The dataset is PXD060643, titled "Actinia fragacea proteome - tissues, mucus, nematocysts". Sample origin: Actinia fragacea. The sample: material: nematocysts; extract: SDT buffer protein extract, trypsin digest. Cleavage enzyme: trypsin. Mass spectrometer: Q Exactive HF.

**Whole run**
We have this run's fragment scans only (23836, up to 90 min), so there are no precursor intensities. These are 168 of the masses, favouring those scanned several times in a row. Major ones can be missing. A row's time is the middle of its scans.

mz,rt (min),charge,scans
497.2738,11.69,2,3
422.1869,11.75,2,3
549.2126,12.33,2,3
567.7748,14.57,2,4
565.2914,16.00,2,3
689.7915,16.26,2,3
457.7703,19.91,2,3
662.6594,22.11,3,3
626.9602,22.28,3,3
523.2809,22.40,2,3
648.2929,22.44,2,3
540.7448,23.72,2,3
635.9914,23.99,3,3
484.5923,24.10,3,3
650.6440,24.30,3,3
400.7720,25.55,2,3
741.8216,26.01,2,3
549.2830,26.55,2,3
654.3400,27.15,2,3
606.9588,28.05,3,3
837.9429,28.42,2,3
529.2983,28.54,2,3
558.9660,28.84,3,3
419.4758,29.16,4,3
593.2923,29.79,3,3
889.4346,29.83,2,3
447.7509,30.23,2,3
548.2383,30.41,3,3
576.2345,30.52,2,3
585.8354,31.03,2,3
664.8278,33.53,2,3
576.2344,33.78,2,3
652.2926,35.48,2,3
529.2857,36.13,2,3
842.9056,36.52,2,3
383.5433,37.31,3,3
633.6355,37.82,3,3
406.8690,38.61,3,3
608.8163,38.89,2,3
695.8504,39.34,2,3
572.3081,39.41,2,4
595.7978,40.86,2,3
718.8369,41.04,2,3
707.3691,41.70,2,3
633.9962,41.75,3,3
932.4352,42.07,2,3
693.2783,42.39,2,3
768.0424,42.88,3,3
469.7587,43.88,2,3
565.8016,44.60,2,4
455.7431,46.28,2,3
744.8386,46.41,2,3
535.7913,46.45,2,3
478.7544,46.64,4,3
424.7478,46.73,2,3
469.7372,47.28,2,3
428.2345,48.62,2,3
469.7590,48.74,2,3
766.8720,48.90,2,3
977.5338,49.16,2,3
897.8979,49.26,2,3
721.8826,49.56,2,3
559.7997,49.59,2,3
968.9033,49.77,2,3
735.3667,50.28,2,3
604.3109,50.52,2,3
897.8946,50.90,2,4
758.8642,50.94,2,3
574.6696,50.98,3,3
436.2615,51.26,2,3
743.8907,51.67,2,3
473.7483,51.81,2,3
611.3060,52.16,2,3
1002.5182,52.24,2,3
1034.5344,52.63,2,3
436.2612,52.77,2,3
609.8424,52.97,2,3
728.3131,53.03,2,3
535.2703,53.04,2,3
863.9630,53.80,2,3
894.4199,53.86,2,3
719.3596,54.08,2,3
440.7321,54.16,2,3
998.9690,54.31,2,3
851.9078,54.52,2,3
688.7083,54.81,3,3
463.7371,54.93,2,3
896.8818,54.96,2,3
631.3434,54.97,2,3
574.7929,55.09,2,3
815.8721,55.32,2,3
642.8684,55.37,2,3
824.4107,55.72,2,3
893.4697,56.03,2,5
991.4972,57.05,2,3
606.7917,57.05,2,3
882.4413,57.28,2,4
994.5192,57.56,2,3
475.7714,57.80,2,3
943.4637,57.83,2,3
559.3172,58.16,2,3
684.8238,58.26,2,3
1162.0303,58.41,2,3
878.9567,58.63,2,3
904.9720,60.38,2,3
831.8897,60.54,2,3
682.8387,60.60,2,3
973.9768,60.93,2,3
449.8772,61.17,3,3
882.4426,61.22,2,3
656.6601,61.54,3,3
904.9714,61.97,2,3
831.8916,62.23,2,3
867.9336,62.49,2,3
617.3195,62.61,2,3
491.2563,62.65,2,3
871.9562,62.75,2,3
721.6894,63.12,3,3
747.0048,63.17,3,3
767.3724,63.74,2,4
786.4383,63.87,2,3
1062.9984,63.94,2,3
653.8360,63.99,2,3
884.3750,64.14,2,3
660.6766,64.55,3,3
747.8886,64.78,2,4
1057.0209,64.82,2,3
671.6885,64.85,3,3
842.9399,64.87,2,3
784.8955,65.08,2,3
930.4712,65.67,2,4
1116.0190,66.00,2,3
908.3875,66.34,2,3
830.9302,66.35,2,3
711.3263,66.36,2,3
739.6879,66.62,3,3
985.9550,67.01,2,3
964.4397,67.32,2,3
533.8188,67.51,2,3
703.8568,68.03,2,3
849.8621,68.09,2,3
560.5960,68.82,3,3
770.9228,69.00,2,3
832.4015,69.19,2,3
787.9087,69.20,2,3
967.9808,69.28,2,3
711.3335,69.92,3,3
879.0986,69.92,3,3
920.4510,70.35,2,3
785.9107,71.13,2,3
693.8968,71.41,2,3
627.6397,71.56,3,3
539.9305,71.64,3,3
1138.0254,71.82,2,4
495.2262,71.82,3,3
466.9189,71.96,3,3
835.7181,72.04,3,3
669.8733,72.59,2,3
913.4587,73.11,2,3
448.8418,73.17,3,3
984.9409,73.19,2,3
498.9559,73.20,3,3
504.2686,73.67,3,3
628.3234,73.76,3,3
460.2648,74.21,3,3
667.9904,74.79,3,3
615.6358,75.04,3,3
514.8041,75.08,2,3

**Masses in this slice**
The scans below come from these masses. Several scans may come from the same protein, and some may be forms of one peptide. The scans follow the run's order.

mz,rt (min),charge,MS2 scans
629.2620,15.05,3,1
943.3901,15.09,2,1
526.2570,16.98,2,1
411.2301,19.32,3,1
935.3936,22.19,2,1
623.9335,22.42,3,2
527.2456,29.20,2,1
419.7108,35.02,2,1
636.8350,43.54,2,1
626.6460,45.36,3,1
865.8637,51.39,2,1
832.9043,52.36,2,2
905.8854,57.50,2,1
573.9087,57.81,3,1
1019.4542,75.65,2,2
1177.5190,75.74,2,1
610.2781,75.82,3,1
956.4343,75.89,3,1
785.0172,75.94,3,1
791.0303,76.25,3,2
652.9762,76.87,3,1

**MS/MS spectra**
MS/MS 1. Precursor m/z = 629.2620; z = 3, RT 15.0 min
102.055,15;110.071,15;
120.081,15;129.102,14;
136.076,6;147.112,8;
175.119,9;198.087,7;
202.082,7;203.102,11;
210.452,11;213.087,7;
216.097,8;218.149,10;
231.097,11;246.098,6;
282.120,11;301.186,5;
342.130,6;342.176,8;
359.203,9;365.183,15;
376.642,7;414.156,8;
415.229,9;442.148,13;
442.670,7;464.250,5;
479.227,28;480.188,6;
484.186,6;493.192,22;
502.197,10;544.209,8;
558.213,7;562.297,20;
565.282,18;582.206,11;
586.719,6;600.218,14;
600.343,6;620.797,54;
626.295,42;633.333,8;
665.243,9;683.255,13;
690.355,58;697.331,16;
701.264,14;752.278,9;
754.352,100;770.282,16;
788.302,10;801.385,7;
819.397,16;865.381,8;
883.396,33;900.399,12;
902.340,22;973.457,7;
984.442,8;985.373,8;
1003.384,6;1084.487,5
Peak identities:
- y1 +K, 147.11
- y2 +A, 218.15
- y3 +M[+15.9949], 365.18
- y4 +N, 479.23
- y5 +F, 626.30
- y6 +A, 697.33
- y7 +G, 754.35
- y8 +E, 883.40
- y9 +T, 984.44
- b3 +GSH, 282.12
- b4 +C[+57.0215], 442.15
- b6 +GT, 600.22
- b7 +T, 701.26
- b8 +S, 788.30
- b9 +N, 902.34
- b10 +T, 1003.38
- b10^2+, 502.20
- y1-18, 129.10
- y3-64, 301.19
- y4-64, 415.23
- y5-64, 562.30
- y6-64, 633.33
- y7-64, 690.36
- y8-64, 819.40
- y8-18, 865.38
- b6-18, 582.21
- b7-18, 683.26
- b7-18^2+, 342.13
- b8-18, 770.28
- b9-18^2+, 442.67
- b10-18, 985.37
- b10-18^2+, 493.19
- b12-17^2+, 586.72
- a4, 414.16
- int NT-18, 198.09
- int SN, 202.08
- int TT, 203.10
- int TE-18, 213.09
- int NT, 216.10
- int TE, 231.10
- int AFNM[+15.9949], 480.19
- imm. E, 102.06
- imm. H, 110.07
- imm. F, 120.08
Putative peptide: GSHC[+57.0215]GTTSNTEGAFNM[+15.9949]AK (90%)
From: Uncharacterized protein LOC116308546 (LOC116308546, A0A6P8JEN2, Actinia tenebrosa)

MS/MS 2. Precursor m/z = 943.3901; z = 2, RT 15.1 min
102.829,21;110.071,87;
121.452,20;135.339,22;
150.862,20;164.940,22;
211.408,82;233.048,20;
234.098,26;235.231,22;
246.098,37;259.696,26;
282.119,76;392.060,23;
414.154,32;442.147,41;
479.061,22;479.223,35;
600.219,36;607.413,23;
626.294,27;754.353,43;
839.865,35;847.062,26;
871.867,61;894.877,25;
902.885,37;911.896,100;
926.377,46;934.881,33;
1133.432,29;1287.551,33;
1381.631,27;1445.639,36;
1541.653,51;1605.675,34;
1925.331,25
The same neutral mass as scan 1, at another charge and at about the same time. Recurring here: scan 1's b3, b4, b6, y4, y5 and y7.
Peak identities:
- y4, 479.22
- y5 +F, 626.29
- y7 +GA, 754.35
- b3 +GSH, 282.12
- b4 +C[+57.0215], 442.15
- b6 +GT, 600.22
- a4, 414.15
- p-17^2+, 934.88
- imm. H, 110.07
Putative peptide: GSHC[+57.0215]GTTSNTEGAFNM[+15.9949]AK (90%)
From: Uncharacterized protein LOC116308546 (LOC116308546, A0A6P8JEN2, Actinia tenebrosa)

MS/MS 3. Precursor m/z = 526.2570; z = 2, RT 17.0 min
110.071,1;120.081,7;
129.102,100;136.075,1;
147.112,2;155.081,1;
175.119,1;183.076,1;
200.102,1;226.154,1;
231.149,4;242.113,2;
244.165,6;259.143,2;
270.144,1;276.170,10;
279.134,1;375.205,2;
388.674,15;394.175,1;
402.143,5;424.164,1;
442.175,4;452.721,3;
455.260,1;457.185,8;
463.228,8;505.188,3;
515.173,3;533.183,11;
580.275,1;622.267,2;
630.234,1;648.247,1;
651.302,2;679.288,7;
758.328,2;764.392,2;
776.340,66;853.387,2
Peak identities:
- y1 +K, 147.11
- y2 +P, 244.17
- y3 +M, 375.21
- y5 +SC[+57.0215], 622.27
- y6 +G, 679.29
- y7 +P, 776.34
- y7^2+, 388.67
- y8^2+ +K, 452.72
- b2 +FK, 276.17
- b5^2+ +PGS, 259.14
- y1-18, 129.10
- y2-18, 226.15
- y7-18, 758.33
- int PG, 155.08
- int PGS, 242.11
- int PGSC[+57.0215], 402.14
- int PGSC[+57.0215]M, 533.18
- int PGSC[+57.0215]MP, 630.23
- imm. F, 120.08
Putative peptide: FKPGSC[+57.0215]MPK (99%)
From: Uncharacterized protein LOC116308546 (LOC116308546, A0A6P8JEN2, Actinia tenebrosa)

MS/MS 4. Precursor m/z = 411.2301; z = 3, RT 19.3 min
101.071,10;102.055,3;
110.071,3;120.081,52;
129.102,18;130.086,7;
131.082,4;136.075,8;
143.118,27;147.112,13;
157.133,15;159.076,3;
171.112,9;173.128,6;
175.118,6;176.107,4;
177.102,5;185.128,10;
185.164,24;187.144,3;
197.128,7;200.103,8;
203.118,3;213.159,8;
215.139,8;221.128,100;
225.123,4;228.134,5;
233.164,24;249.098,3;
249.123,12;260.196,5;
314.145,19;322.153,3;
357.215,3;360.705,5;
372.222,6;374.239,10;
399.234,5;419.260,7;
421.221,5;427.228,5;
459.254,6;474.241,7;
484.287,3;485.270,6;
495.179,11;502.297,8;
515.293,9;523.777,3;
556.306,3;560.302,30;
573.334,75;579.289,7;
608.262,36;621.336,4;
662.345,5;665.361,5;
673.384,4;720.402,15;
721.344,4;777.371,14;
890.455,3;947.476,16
Peak identities: no ion series assigned
Putative peptide: unknown

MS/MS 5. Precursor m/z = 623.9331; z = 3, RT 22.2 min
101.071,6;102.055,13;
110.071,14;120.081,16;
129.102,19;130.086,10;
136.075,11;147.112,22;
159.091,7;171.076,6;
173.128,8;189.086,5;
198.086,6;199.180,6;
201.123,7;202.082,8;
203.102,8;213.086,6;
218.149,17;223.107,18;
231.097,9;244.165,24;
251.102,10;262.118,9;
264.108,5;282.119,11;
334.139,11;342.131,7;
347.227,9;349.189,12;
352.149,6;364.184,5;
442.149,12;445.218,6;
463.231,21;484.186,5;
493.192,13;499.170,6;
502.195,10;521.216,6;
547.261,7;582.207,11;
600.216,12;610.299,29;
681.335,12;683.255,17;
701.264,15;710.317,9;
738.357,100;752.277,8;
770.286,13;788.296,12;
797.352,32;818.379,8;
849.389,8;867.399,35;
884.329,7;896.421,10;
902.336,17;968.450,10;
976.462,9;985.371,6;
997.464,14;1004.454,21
Against scan 1, this peptide measures about 15.99 Da lighter. Shared peaks include that scan's b4, b6, b7, b8, b9, b10^2+, y1 and y2. Moved by the same mass: that scan's y3 to 349.19, y4 to 463.23, y5 to 610.30, y6 to 681.34, y7 to 738.36.
Peak identities:
- y1 +K, 147.11
- y2 +A, 218.15
- y3 +M, 349.19
- y4 +N, 463.23
- y5 +F, 610.30
- y6 +A, 681.34
- y7 +G, 738.36
- y8 +E, 867.40
- y9 +T, 968.45
- b3 +GSH, 282.12
- b4 +C[+57.0215], 442.15
- b5 +G, 499.17
- b6 +T, 600.22
- b7 +T, 701.26
- b8 +S, 788.30
- b9 +N, 902.34
- b10^2+ +T, 502.20
- y1-18, 129.10
- y1-17, 130.09
- y2-17, 201.12
- y4-18, 445.22
- y8-18, 849.39
- b3-18, 264.11
- b6-18, 582.21
- b7-18, 683.26
- b7-18^2+, 342.13
- b8-18, 770.29
- b9-18, 884.33
- b10-18, 985.37
- b10-18^2+, 493.19
- int TS-18, 171.08
- int TS, 189.09
- int SN, 202.08
- int TT, 203.10
- int TE-18, 213.09
- int TE, 231.10
- int FN, 262.12
- imm. E, 102.06
- imm. H, 110.07
- imm. F, 120.08
Putative peptide: GSHC[+57.0215]GTTSNTEGAFNMAK (99%)
From: Uncharacterized protein LOC116308546 (LOC116308546, A0A6P8JEN2, Actinia tenebrosa)

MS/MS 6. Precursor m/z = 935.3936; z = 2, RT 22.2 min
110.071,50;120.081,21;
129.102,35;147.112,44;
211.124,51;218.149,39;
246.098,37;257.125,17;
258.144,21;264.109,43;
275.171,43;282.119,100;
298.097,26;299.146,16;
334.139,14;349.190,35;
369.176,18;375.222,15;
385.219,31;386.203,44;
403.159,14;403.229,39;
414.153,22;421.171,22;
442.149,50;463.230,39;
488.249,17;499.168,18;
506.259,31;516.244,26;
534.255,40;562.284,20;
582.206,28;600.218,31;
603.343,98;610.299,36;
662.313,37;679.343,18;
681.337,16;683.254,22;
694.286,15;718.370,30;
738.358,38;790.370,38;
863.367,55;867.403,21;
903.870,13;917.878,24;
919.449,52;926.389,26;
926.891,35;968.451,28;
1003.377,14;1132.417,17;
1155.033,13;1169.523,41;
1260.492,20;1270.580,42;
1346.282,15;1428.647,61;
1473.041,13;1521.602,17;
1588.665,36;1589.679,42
Same neutral mass as scan 5, at another charge and at about the same time. Shared peaks include that scan's y2, y3, y4, y5, y6, y7, y8 and y9.
Peak identities:
- y1 +K, 147.11
- y2 +A, 218.15
- y3 +M, 349.19
- y4 +N, 463.23
- y5 +F, 610.30
- y6 +A, 681.34
- y7 +G, 738.36
- y8 +E, 867.40
- y9 +T, 968.45
- y11 +SN, 1169.52
- y12 +T, 1270.58
- y14 +GT, 1428.65
- y15 +C[+57.0215], 1588.67
- y16^2+ +H, 863.37
- b3 +GSH, 282.12
- b4 +C[+57.0215], 442.15
- b5 +G, 499.17
- b6 +T, 600.22
- b10, 1003.38
- b11 +E, 1132.42
- b13 +GA, 1260.49
- b15 +FN, 1521.60
- y1-18, 129.10
- b3-18, 264.11
- b6-18, 582.21
- b7-18, 683.25
- a4, 414.15
- p-18^2+, 926.39
- p-17^2+, 926.89
- int HC[+57.0215], 298.10
- imm. H, 110.07
- imm. F, 120.08
- y15 isotope, 1589.68
Putative peptide: GSHC[+57.0215]GTTSNTEGAFNMAK (99%)
From: Uncharacterized protein LOC116308546 (LOC116308546, A0A6P8JEN2, Actinia tenebrosa)

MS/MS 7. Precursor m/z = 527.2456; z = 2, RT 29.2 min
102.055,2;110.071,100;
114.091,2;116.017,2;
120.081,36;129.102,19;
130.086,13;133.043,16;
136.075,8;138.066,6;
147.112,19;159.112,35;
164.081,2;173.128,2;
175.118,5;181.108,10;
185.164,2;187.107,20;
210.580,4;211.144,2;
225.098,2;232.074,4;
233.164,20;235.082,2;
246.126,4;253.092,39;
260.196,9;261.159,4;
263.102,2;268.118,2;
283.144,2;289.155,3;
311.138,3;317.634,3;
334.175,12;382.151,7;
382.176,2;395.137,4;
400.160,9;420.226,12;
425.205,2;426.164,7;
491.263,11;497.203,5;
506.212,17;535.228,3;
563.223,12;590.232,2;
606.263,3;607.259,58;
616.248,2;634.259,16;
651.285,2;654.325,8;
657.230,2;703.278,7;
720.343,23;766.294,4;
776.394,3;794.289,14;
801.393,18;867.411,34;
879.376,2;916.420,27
Peak identities:
- y1 +K, 147.11
- y2 +L, 260.20
- y3 +C[+57.0215], 420.23
- y4 +A, 491.26
- y5 +Y, 654.33
- y6 +F, 801.39
- y7 +D, 916.42
- b2 +HD, 253.09
- b3 +F, 400.16
- b4 +Y, 563.22
- b5 +A, 634.26
- b5^2+, 317.63
- b6 +C[+57.0215], 794.29
- y1-18, 129.10
- y1-17, 130.09
- b2-18, 235.08
- b3-18, 382.15
- b5-18, 616.25
- a2, 225.10
- a4, 535.23
- a5, 606.26
- a6, 766.29
- int AC[+57.0215], 232.07
- int DF, 263.10
- int FY-28, 283.14
- int FY, 311.14
- int FYA, 382.18
- int YAC[+57.0215], 395.14
- int DFY, 426.16
- int DFYA, 497.20
- imm. H, 110.07
- imm. F, 120.08
- imm. C(cam), 133.04
- imm. Y, 136.08
Putative peptide: HDFYAC[+57.0215]LK (99%)
From: Uncharacterized protein LOC116308546 (LOC116308546, A0A6P8JEN2, Actinia tenebrosa)

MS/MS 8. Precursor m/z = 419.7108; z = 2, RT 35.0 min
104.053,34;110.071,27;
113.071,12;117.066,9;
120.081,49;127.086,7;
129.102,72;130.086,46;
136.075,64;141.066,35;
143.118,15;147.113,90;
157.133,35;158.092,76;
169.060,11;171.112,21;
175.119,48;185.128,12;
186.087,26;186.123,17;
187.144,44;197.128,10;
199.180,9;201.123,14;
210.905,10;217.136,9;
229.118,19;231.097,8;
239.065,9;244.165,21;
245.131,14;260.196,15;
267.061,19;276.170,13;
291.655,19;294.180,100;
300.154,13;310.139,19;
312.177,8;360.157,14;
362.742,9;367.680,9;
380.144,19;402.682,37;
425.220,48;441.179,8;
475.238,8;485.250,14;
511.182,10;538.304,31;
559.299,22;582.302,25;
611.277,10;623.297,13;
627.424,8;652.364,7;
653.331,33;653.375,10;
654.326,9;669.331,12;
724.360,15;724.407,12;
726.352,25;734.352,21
Peak identities:
- y1 +K, 147.11
- y2 +F, 294.18
- y3 +M, 425.22
- y4 +L, 538.30
- y5 +D, 653.33
- b2 +NA, 186.09
- y1-18, 129.10
- y1-17, 130.09
- y2-18, 276.17
- b2-17, 169.06
- a2, 158.09
- int ADL, 300.15
- int DLM, 360.16
- imm. M, 104.05
- imm. F, 120.08
Putative peptide: NADLMFK (99%)
From: Dihydropteridine reductase (LOC116299613, A0A6P8I7Z2, Actinia tenebrosa)

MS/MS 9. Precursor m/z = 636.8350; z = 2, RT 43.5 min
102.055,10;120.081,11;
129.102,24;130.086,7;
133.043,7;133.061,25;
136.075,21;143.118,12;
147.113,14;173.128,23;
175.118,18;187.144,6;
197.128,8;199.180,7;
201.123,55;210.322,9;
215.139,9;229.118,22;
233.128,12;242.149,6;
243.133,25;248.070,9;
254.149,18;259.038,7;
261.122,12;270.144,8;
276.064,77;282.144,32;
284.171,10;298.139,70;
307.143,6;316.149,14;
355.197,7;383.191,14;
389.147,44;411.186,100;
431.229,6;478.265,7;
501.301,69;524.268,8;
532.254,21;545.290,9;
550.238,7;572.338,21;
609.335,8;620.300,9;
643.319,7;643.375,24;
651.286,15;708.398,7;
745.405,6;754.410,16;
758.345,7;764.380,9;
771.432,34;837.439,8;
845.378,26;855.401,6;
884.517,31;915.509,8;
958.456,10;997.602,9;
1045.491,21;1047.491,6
Peak identities:
- y1 +K, 147.11
- y5, 501.30
- y6 +A, 572.34
- y7 +A, 643.38
- y8 +Q, 771.43
- y9 +I, 884.52
- y10 +L, 997.60
- b2 +DC[+57.0215], 276.06
- b3 +L, 389.15
- y1-18, 129.10
- y1-17, 130.09
- y8-17, 754.41
- a2, 248.07
- int PGSI, 355.20
- imm. C(cam), 133.04
Putative peptide: DC[+57.0215]LIQAAPGSIK (99%)
From: Uncharacterized protein LOC116295206 (LOC116295206, A0A6P8HTR7, Actinia tenebrosa)

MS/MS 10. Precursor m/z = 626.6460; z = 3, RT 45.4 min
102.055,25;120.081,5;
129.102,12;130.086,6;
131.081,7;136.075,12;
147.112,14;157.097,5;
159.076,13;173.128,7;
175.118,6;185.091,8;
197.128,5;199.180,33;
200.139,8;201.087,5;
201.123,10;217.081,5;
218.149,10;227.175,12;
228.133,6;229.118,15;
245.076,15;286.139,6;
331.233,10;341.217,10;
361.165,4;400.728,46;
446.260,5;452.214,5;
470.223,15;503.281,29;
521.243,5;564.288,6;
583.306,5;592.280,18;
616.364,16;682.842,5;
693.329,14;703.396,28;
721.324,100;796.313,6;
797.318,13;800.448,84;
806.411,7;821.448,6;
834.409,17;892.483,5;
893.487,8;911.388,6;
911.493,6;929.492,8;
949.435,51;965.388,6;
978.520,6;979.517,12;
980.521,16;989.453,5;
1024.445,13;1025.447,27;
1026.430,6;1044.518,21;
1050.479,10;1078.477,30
Peak identities:
- y1 +K, 147.11
- y2 +A, 218.15
- y3 +I, 331.23
- y4 +D, 446.26
- y5 +G, 503.28
- y6 +I, 616.36
- y7 +S, 703.40
- y8 +P, 800.45
- y8^2+, 400.73
- y9 +E, 929.49
- y10 +D, 1044.52
- b5, 521.24
- b6 +A, 592.28
- b7 +E, 721.32
- b7^2+, 361.17
- b8 +I, 834.41
- b9 +D, 949.44
- b10 +E, 1078.48
- y1-18, 129.10
- y1-17, 130.09
- y2-18, 200.14
- y2-17, 201.12
- a6, 564.29
- a7, 693.33
- a8, 806.41
- a10, 1050.48
- int SA-28, 131.08
- int PS-28, 157.10
- int SA, 159.08
- int PS, 185.09
- int AE, 201.09
- int DE-28, 217.08
- int ID, 229.12
- int DE, 245.08
- int IGD, 286.14
- int PSIGD, 470.22
- int PSIGDI, 583.31
- imm. E, 102.06
- imm. Y, 136.08
Putative peptide: GRYGSAEIDEPSIGDIAK (99%)
From: Uncharacterized protein LOC116308546 (LOC116308546, A0A6P8JEN2, Actinia tenebrosa)

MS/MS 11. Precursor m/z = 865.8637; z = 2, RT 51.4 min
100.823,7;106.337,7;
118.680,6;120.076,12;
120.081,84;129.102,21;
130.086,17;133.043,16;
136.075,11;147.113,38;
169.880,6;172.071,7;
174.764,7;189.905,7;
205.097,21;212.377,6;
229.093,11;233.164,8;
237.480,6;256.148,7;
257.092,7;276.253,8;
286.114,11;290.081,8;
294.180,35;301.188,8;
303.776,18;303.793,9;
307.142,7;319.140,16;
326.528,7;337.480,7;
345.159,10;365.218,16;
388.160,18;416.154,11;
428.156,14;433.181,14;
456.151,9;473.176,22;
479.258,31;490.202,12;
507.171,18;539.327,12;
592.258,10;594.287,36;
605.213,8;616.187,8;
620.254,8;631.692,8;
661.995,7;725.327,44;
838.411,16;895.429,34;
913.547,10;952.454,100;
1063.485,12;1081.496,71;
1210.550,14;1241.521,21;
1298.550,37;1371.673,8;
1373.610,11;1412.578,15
Peak identities:
- y1 +K, 147.11
- y2 +F, 294.18
- y3 +A, 365.22
- y4 +N, 479.26
- y5 +D, 594.29
- y6 +M, 725.33
- y7 +L, 838.41
- y8 +G, 895.43
- y9 +G, 952.45
- y10 +E, 1081.50
- y11 +C[+57.0215], 1241.52
- y12 +G, 1298.55
- y13 +N, 1412.58
- b2 +FG, 205.10
- b3 +N, 319.14
- b4 +N, 433.18
- b5 +G, 490.20
- y1-18, 129.10
- y1-17, 130.09
- y10-18, 1063.49
- b4-17, 416.15
- b5-17, 473.18
- int GN, 172.07
- int NN, 229.09
- int GNN, 286.11
- int C[+57.0215]E, 290.08
- imm. F, 120.08
- imm. C(cam), 133.04
Putative peptide: FGNNGC[+57.0215]EGGLMDNAFK (99%)
From: a variant or close relative of Cathepsin L1-like (LOC116295158, A0A6P8I1L2, Actinia tenebrosa)

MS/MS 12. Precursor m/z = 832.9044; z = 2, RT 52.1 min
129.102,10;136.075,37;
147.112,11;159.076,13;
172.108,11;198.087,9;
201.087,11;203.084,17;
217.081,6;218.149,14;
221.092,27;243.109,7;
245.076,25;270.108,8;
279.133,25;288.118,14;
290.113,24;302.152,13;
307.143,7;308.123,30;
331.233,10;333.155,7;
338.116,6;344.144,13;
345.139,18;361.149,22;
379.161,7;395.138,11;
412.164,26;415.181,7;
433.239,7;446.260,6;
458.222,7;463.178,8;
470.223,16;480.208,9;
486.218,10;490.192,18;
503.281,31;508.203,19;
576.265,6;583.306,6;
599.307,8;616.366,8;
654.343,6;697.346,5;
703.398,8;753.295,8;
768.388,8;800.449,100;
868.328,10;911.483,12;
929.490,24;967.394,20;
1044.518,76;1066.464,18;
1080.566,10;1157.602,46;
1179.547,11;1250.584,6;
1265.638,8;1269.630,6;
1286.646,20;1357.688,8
Against scan 10, this peptide measures about 213.12 Da lighter. The peaks in common include scan 10's y3, y4, y5, y6, y7, y8, y9 and y10. Moved by the same mass: that scan's b5 to 308.12 (b3 here), b6 to 379.16 (b4 here), b7 to 508.20 (b5 here).
Peak identities:
- y1 +K, 147.11
- y2 +A, 218.15
- y3 +I, 331.23
- y4 +D, 446.26
- y5 +G, 503.28
- y6 +I, 616.37
- y7 +S, 703.40
- y8 +P, 800.45
- y9 +E, 929.49
- y10 +D, 1044.52
- y11 +I, 1157.60
- y12 +E, 1286.65
- y13 +A, 1357.69
- b2 +YG, 221.09
- b3 +S, 308.12
- b4 +A, 379.16
- b5 +E, 508.20
- y1-18, 129.10
- y9-18, 911.48
- y12-17, 1269.63
- b3-18, 290.11
- b4-18, 361.15
- b5-18, 490.19
- a5, 480.21
- int SA, 159.08
- int AE, 201.09
- int DE-28, 217.08
- int DE, 245.08
- int SAE-18, 270.11
- int SAE, 288.12
- int GSAE, 345.14
- int PSIGD, 470.22
- int PSIGDI, 583.31
- imm. Y, 136.08
Putative peptide: YGSAEIDEPSIGDIAK (99%)
From: Uncharacterized protein LOC116308546 (LOC116308546, A0A6P8JEN2, Actinia tenebrosa)

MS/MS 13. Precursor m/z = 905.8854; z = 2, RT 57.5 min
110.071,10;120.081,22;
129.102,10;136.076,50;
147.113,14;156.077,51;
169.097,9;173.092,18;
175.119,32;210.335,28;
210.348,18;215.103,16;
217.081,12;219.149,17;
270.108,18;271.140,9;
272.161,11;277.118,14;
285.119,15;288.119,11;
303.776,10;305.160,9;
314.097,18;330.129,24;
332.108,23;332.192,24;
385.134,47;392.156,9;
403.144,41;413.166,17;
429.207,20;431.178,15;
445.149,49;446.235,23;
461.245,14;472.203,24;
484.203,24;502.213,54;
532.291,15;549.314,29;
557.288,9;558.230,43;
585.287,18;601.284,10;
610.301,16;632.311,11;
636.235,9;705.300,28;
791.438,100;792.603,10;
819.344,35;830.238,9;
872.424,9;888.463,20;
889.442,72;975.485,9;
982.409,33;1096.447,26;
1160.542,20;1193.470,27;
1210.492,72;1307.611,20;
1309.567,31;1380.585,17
Peak identities:
- y1 +H, 156.08
- y2 +E, 285.12
- y3 +C[+57.0215], 445.15
- y4 +L, 558.23
- y5 +F, 705.30
- y6 +N, 819.34
- y7 +Y, 982.41
- y8 +N, 1096.45
- y9 +N, 1210.49
- y10 +V, 1309.57
- y11 +A, 1380.59
- b2 +VD, 215.10
- b3 +D, 330.13
- b4 +T, 431.18
- b5 +A, 502.21
- b6 +V, 601.28
- y9-17, 1193.47
- b4-18, 413.17
- b5-18, 484.20
- int TA, 173.09
- int DT, 217.08
- int DTA-18, 270.11
- int TAV, 272.16
- int DTA, 288.12
- int DDT-18, 314.10
- int DDT, 332.11
- int NNY, 392.16
- int DDTA, 403.14
- imm. H, 110.07
- imm. F, 120.08
- imm. Y, 136.08
Putative peptide: VDDTAVNNYNFLC[+57.0215]EH (99%)
From: Vitelline membrane outer layer protein 1 homolog (LOC116292777, A0A6P8HLZ2, Actinia tenebrosa)

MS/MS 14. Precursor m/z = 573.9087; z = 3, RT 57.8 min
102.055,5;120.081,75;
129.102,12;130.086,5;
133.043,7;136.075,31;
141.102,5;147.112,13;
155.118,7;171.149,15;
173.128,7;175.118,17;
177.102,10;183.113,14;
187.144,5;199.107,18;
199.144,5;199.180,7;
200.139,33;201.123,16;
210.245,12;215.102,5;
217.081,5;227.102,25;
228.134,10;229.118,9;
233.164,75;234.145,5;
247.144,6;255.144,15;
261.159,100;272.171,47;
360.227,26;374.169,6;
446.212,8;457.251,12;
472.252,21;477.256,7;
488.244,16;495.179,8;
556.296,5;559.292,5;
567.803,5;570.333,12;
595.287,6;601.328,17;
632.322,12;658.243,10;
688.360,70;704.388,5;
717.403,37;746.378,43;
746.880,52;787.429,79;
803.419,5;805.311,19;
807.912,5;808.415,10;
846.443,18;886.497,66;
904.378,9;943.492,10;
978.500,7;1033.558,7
Peak identities:
- y1 +R, 175.12
- y3 +C[+57.0215]C[+57.0215], 495.18
- y4 +Y, 658.24
- y5 +F, 805.31
- y6 +V, 904.38
- imm. F, 120.08
- imm. C(cam), 133.04
- imm. Y, 136.08
Putative peptide: DDTALNDAVFYC[+57.0215]C[+57.0215]R (90%)
From: Vitelline membrane outer layer protein 1 homolog (LOC116292777, A0A6P8HLZ2, Actinia tenebrosa)

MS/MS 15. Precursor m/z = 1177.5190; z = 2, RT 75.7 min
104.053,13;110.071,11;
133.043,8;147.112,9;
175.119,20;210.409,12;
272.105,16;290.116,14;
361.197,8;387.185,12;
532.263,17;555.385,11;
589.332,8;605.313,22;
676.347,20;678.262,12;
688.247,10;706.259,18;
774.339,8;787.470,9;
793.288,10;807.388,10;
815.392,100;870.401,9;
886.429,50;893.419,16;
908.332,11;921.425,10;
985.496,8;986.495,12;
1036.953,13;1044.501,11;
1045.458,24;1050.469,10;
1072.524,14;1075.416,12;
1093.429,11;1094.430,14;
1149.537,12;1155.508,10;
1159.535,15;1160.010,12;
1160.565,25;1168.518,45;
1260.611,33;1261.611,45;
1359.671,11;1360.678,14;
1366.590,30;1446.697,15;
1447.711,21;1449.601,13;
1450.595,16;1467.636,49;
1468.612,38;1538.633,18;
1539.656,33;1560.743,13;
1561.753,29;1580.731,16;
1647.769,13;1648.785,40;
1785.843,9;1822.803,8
Peak identities:
- y1 +R, 175.12
- y2 +W, 361.20
- y4 +GN, 532.26
- y6 +PW, 815.39
- y7 +A, 886.43
- y8 +V, 985.50
- y9 +S, 1072.52
- y11 +TS, 1260.61
- y12 +V, 1359.67
- y13 +S, 1446.70
- y14 +N[+0.9840], 1561.75
- y15 +S, 1648.79
- y16 +H, 1785.84
- y16^2+, 893.42
- y19^2+ +C[+57.0215]GS, 1045.46
- b6, 706.26
- b7 +S, 793.29
- b8 +N[+0.9840], 908.33
- b10 +SV, 1094.43
- b14, 1468.61
- b15 +A, 1539.66
- b17 +PW, 1822.80
- y19-17^2+, 1036.95
- b6-18, 688.25
- b14-18, 1450.60
- a6, 678.26
- p-18^2+, 1168.52
- imm. H, 110.07
- imm. C(cam), 133.04
- y11 isotope, 1261.61
- y12 isotope, 1360.68
- y13 isotope, 1447.71
Putative peptide: TYC[+57.0215]GSHSN[+0.9840]SVTSSVAPWGNWR (90%)
From: Vitelline membrane outer layer protein 1 homolog (LOC116292777, A0A6P8HLZ2, Actinia tenebrosa)

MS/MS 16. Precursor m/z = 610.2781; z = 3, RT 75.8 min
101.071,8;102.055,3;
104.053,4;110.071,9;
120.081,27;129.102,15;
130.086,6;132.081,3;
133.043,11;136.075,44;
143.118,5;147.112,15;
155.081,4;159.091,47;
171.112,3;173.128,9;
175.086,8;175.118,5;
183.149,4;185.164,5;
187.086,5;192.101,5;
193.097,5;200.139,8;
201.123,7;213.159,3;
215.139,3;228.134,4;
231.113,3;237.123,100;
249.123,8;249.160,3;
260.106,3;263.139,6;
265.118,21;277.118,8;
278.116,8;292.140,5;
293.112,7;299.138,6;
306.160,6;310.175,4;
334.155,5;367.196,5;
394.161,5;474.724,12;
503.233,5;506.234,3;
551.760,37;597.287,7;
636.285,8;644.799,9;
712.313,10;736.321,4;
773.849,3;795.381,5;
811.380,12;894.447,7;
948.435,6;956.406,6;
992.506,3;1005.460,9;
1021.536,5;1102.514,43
Peak identities:
- y1 +K, 147.11
- y2 +Y, 310.18
- y3 +G, 367.20
- y5 +TE, 597.29
- y6 +D, 712.31
- y7 +V, 811.38
- y8 +H, 948.44
- y8^2+, 474.72
- y9 +G, 1005.46
- y9^2+, 503.23
- y10 +P, 1102.51
- y10^2+, 551.76
- y11^2+ +W, 644.80
- b2 +TY, 265.12
- b3 +E, 394.16
- y1-18, 129.10
- y1-17, 130.09
- y11-17^2+, 636.29
- y13-18^2+, 773.85
- a2, 237.12
- int PG, 155.08
- int EF-28, 249.12
- int EF, 277.12
- int PGH, 292.14
- int YE, 293.11
- int FW-28, 306.16
- int FW, 334.16
- int PGHVD, 506.23
- imm. E, 102.06
- imm. H, 110.07
- imm. F, 120.08
- imm. Y, 136.08
- imm. W, 159.09
Putative peptide: TYEFWPGHVDTEGYK (99%)
From: Uncharacterized protein LOC116308546 (LOC116308546, A0A6P8JEN2, Actinia tenebrosa)

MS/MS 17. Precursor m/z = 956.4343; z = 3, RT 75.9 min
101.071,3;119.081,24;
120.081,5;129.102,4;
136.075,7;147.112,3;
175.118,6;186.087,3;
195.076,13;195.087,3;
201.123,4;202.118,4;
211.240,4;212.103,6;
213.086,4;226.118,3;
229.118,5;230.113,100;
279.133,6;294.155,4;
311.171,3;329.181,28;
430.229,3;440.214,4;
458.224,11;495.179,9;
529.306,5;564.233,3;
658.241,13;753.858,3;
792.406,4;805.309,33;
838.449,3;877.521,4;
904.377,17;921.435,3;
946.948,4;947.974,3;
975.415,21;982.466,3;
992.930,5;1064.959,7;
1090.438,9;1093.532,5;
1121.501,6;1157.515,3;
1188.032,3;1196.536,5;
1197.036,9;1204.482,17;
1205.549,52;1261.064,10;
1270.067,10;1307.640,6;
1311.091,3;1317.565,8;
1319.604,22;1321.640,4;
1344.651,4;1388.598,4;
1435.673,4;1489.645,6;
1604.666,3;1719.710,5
Against scan 14, this peptide measures about 1147.58 Da heavier. The peaks in common include scan 14's y1, y3, y4, y5 and y6.
Peak identities:
- y1 +R, 175.12
- y3 +C[+57.0215]C[+57.0215], 495.18
- y4 +Y, 658.24
- y5 +F, 805.31
- y6 +V, 904.38
- y7 +A, 975.42
- y8 +D, 1090.44
- y9 +N, 1204.48
- y10 +L, 1317.57
- y11 +A, 1388.60
- y12 +T, 1489.65
- y13 +D, 1604.67
- y14 +D, 1719.71
- y16^2+ +HK, 992.93
- y18^2+ +GS, 1064.96
- y19^2+ +L, 1121.50
- y21^2+ +PA, 1205.55
- y22^2+ +E, 1270.07
- y23^2+ +V, 1319.60
- b2 +TQ, 230.11
- b3 +V, 329.18
- b4 +E, 458.22
- b18^2+, 946.95
- b19^2+ +A, 982.47
- y21-18^2+, 1196.54
- y21-17^2+, 1197.04
- y22-18^2+, 1261.06
- y23-17^2+, 1311.09
- b2-18, 212.10
- b2-17, 213.09
- b3-18, 311.17
- b4-18, 440.21
- a2, 202.12
- a4, 430.23
- int VE-28, 201.12
- int VE, 229.12
- imm. Q, 101.07
- imm. F, 120.08
- imm. Y, 136.08
Putative peptide: TQVEPALGSHKDDTALNDAVFYC[+57.0215]C[+57.0215]R (90%)
From: Vitelline membrane outer layer protein 1 homolog (LOC116292777, A0A6P8HLZ2, Actinia tenebrosa)

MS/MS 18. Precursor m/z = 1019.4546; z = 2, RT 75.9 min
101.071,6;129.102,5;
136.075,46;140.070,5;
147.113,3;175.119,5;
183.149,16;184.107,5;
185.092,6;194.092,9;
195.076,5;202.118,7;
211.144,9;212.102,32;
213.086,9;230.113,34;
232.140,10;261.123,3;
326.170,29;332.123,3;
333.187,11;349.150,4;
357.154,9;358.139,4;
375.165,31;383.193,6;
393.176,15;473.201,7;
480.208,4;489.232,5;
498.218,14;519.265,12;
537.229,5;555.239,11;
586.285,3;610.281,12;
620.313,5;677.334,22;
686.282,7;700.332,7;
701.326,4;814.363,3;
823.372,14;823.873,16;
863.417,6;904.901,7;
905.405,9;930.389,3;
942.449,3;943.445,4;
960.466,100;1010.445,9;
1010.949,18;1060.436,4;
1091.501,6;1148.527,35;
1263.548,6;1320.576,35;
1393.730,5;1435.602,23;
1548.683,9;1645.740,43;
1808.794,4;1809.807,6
Peak identities: no ion series assigned
Putative peptide: unknown

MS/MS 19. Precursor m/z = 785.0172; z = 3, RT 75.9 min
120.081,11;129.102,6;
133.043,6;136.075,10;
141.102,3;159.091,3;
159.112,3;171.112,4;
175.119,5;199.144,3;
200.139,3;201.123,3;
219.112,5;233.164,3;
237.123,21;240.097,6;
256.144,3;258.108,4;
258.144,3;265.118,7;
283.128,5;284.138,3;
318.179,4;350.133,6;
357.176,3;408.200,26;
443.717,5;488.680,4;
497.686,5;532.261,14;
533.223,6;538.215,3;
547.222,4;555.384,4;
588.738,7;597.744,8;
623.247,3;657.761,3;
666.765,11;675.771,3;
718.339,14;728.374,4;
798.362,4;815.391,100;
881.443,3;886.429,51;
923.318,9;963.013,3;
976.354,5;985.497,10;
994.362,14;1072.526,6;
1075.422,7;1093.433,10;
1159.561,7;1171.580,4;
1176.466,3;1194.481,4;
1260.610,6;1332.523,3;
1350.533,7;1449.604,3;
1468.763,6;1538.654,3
Relative to scan 15, the neutral mass is about 0.99 Da lighter. The peaks in common include scan 15's y1, y4, y6, y7, y8, y9 and y11. Moved by the same mass: scan 15's b10 to 1093.43, b15 to 1538.65.
Peak identities:
- y1 +R, 175.12
- y4 +GNW, 532.26
- y5 +W, 718.34
- y6 +P, 815.39
- y6^2+, 408.20
- y7 +A, 886.43
- y7^2+, 443.72
- y8 +V, 985.50
- y9 +S, 1072.53
- y10 +S, 1159.56
- y11 +T, 1260.61
- b2 +TY, 265.12
- b9, 994.36
- b9^2+, 497.69
- b10 +V, 1093.43
- b10^2+, 547.22
- b11 +T, 1194.48
- b11^2+, 597.74
- b15, 1538.65
- y6-17, 798.36
- b9-18, 976.35
- b9-18^2+, 488.68
- b10-18, 1075.42
- b10-18^2+, 538.22
- b11-18, 1176.47
- b11-18^2+, 588.74
- b13-18, 1350.53
- b13-18^2+, 675.77
- b14-18, 1449.60
- a2, 237.12
- int VA, 171.11
- int VT, 201.12
- int PW-28, 256.14
- int SVA, 258.14
- int PW, 284.14
- imm. C(cam), 133.04
- imm. Y, 136.08
- imm. W, 159.09
Putative peptide: TYC[+57.0215]GSHSNSVTSSVAPWGNWR (99%)
From: Vitelline membrane outer layer protein 1 homolog (LOC116292777, A0A6P8HLZ2, Actinia tenebrosa)

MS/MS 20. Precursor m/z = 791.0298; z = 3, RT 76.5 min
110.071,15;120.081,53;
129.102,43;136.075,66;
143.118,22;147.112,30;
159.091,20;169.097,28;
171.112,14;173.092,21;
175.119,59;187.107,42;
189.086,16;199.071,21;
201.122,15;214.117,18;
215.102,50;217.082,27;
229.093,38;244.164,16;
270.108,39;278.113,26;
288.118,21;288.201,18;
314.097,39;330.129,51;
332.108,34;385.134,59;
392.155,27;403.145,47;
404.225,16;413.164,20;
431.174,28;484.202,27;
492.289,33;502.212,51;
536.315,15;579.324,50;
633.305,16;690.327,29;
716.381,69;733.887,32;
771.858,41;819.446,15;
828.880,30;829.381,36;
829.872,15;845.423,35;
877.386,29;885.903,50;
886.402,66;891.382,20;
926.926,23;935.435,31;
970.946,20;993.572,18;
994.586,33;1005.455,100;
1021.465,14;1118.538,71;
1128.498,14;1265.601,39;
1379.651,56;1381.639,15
Against scan 13, this peptide measures about 560.31 Da heavier. The peaks in common include scan 13's b2, b3, b4 and b5. Moved by the same mass: scan 13's y1 to 716.38 (y6 here), y2 to 845.42 (y7 here), y3 to 1005.46 (y8 here), y4 to 1118.54 (y9 here), y5 to 1265.60 (y10 here).
Peak identities:
- y1 +R, 175.12
- y2 +I, 288.20
- y4 +GF, 492.29
- y5 +S, 579.32
- y6 +H, 716.38
- y7 +E, 845.42
- y8 +C[+57.0215], 1005.46
- y9 +L, 1118.54
- y10 +F, 1265.60
- y10^2+, 633.31
- y11 +N, 1379.65
- y11^2+, 690.33
- y12^2+ +Y, 771.86
- y13^2+ +N, 828.88
- y14^2+ +N, 885.90
- y15^2+ +V, 935.44
- y16^2+ +A, 970.95
- b2 +VD, 215.10
- b3 +D, 330.13
- b4 +T, 431.17
- b5 +A, 502.21
- y14-17^2+, 877.39
- y15-17^2+, 926.93
- b4-18, 413.16
- b5-18, 484.20
- a2, 187.11
- int AV-28, 143.12
- int AV, 171.11
- int TA, 173.09
- int DT-28, 189.09
- int DT-18, 199.07
- int VN, 214.12
- int DT, 217.08
- int NN, 229.09
- int DTA-18, 270.11
- int NY, 278.11
- int DTA, 288.12
- int DDT-18, 314.10
- int DDT, 332.11
- int NNY, 392.16
- int DDTA, 403.15
- imm. H, 110.07
- imm. F, 120.08
- imm. Y, 136.08
- y13^2+ isotope, 829.38
- y14^2+ isotope, 886.40
Putative peptide: VDDTAVNNYNFLC[+57.0215]EHSGFIR (99%)
From: Vitelline membrane outer layer protein 1 homolog (LOC116292777, A0A6P8HLZ2, Actinia tenebrosa)

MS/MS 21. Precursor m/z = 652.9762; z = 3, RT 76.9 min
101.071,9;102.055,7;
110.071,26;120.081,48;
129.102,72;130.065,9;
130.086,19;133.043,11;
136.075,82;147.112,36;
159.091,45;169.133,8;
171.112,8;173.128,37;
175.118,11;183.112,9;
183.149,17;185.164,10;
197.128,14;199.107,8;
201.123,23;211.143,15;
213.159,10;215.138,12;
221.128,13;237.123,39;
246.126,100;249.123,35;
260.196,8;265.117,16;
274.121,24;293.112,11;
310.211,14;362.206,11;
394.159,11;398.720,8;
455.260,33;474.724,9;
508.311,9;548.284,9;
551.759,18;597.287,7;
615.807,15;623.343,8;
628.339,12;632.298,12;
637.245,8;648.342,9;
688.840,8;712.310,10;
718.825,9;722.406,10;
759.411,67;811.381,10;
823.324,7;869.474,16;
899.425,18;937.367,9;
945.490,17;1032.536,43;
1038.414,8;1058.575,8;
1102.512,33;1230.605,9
Against scan 16, this peptide measures about 128.09 Da heavier. The peaks in common include that scan's y1, y5, y6, y7, y8^2+, y10 and y10^2+.
Peak identities:
- y1 +K, 147.11
- y5, 597.29
- y6 +D, 712.31
- y7 +V, 811.38
- y8^2+ +H, 474.72
- y10 +PG, 1102.51
- y10^2+, 551.76
- y1-18, 129.10
- y1-17, 130.09
- int TYE, 394.16
- imm. E, 102.06
- imm. H, 110.07
- imm. F, 120.08
- imm. Y, 136.08
- imm. W, 159.09
Putative peptide: KTYEFWPGHVDTEGYK (70%); or TYEFWPGHVDTEGYKK (15%)
Another sequence also explains some of the peaks.
From: Uncharacterized protein LOC116308546 (LOC116308546, A0A6P8JEN2, Actinia tenebrosa), if the peptide is right

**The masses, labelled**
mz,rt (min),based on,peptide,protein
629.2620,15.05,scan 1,GSHC[+57.0215]GTTSNTEGAFNM[+15.9949]AK,Uncharacterized protein LOC116308546 (A0A6P8JEN2)
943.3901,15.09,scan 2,GSHC[+57.0215]GTTSNTEGAFNM[+15.9949]AK,Uncharacterized protein LOC116308546 (A0A6P8JEN2)
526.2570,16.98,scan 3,FKPGSC[+57.0215]MPK,Uncharacterized protein LOC116308546 (A0A6P8JEN2)
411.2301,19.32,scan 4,unlabelled,-
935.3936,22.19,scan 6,GSHC[+57.0215]GTTSNTEGAFNMAK,Uncharacterized protein LOC116308546 (A0A6P8JEN2)
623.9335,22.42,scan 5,GSHC[+57.0215]GTTSNTEGAFNMAK,Uncharacterized protein LOC116308546 (A0A6P8JEN2)
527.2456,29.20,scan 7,HDFYAC[+57.0215]LK,Uncharacterized protein LOC116308546 (A0A6P8JEN2)
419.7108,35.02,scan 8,NADLMFK,Dihydropteridine reductase (A0A6P8I7Z2)
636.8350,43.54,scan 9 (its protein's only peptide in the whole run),DC[+57.0215]LIQAAPGSIK,Uncharacterized protein LOC116295206 (A0A6P8HTR7) (rests on one peptide)
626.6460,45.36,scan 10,GRYGSAEIDEPSIGDIAK,Uncharacterized protein LOC116308546 (A0A6P8JEN2)
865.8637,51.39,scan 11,FGNNGC[+57.0215]EGGLMDNAFK,a variant or close relative of Cathepsin L1-like (A0A6P8I1L2)
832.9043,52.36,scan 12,YGSAEIDEPSIGDIAK,Uncharacterized protein LOC116308546 (A0A6P8JEN2)
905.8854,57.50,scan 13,VDDTAVNNYNFLC[+57.0215]EH,Vitelline membrane outer layer protein 1 homolog (A0A6P8HLZ2)
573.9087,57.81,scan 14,DDTALNDAVFYC[+57.0215]C[+57.0215]R,Vitelline membrane outer layer protein 1 homolog (A0A6P8HLZ2)
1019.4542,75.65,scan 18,unlabelled,-
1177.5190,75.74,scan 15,TYC[+57.0215]GSHSN[+0.9840]SVTSSVAPWGNWR,Vitelline membrane outer layer protein 1 homolog (A0A6P8HLZ2)
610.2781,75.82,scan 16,TYEFWPGHVDTEGYK,Uncharacterized protein LOC116308546 (A0A6P8JEN2)
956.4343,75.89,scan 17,TQVEPALGSHKDDTALNDAVFYC[+57.0215]C[+57.0215]R,Vitelline membrane outer layer protein 1 homolog (A0A6P8HLZ2)
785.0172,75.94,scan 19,TYC[+57.0215]GSHSNSVTSSVAPWGNWR,Vitelline membrane outer layer protein 1 homolog (A0A6P8HLZ2)
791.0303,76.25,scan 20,VDDTAVNNYNFLC[+57.0215]EHSGFIR,Vitelline membrane outer layer protein 1 homolog (A0A6P8HLZ2)
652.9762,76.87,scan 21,KTYEFWPGHVDTEGYK (uncertain),"Uncharacterized protein LOC116308546 (A0A6P8JEN2), if the peptide is right"

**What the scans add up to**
- Scans 1, 2, 3, 5, 6, 7, 10, 12 and 16: 6 peptides of Uncharacterized protein LOC116308546 (LOC116308546, A0A6P8JEN2, Actinia tenebrosa). These scans cover residues 68-85, 117-131 and 144-178 of its 226 residues. Scan 21 may belong here too.
- Scans 13, 14, 15, 17, 19 and 20: 5 peptides of Vitelline membrane outer layer protein 1 homolog (LOC116292777, A0A6P8HLZ2, Actinia tenebrosa). These scans cover residues 40-60, 85-104 and 136-160 of its 170 residues.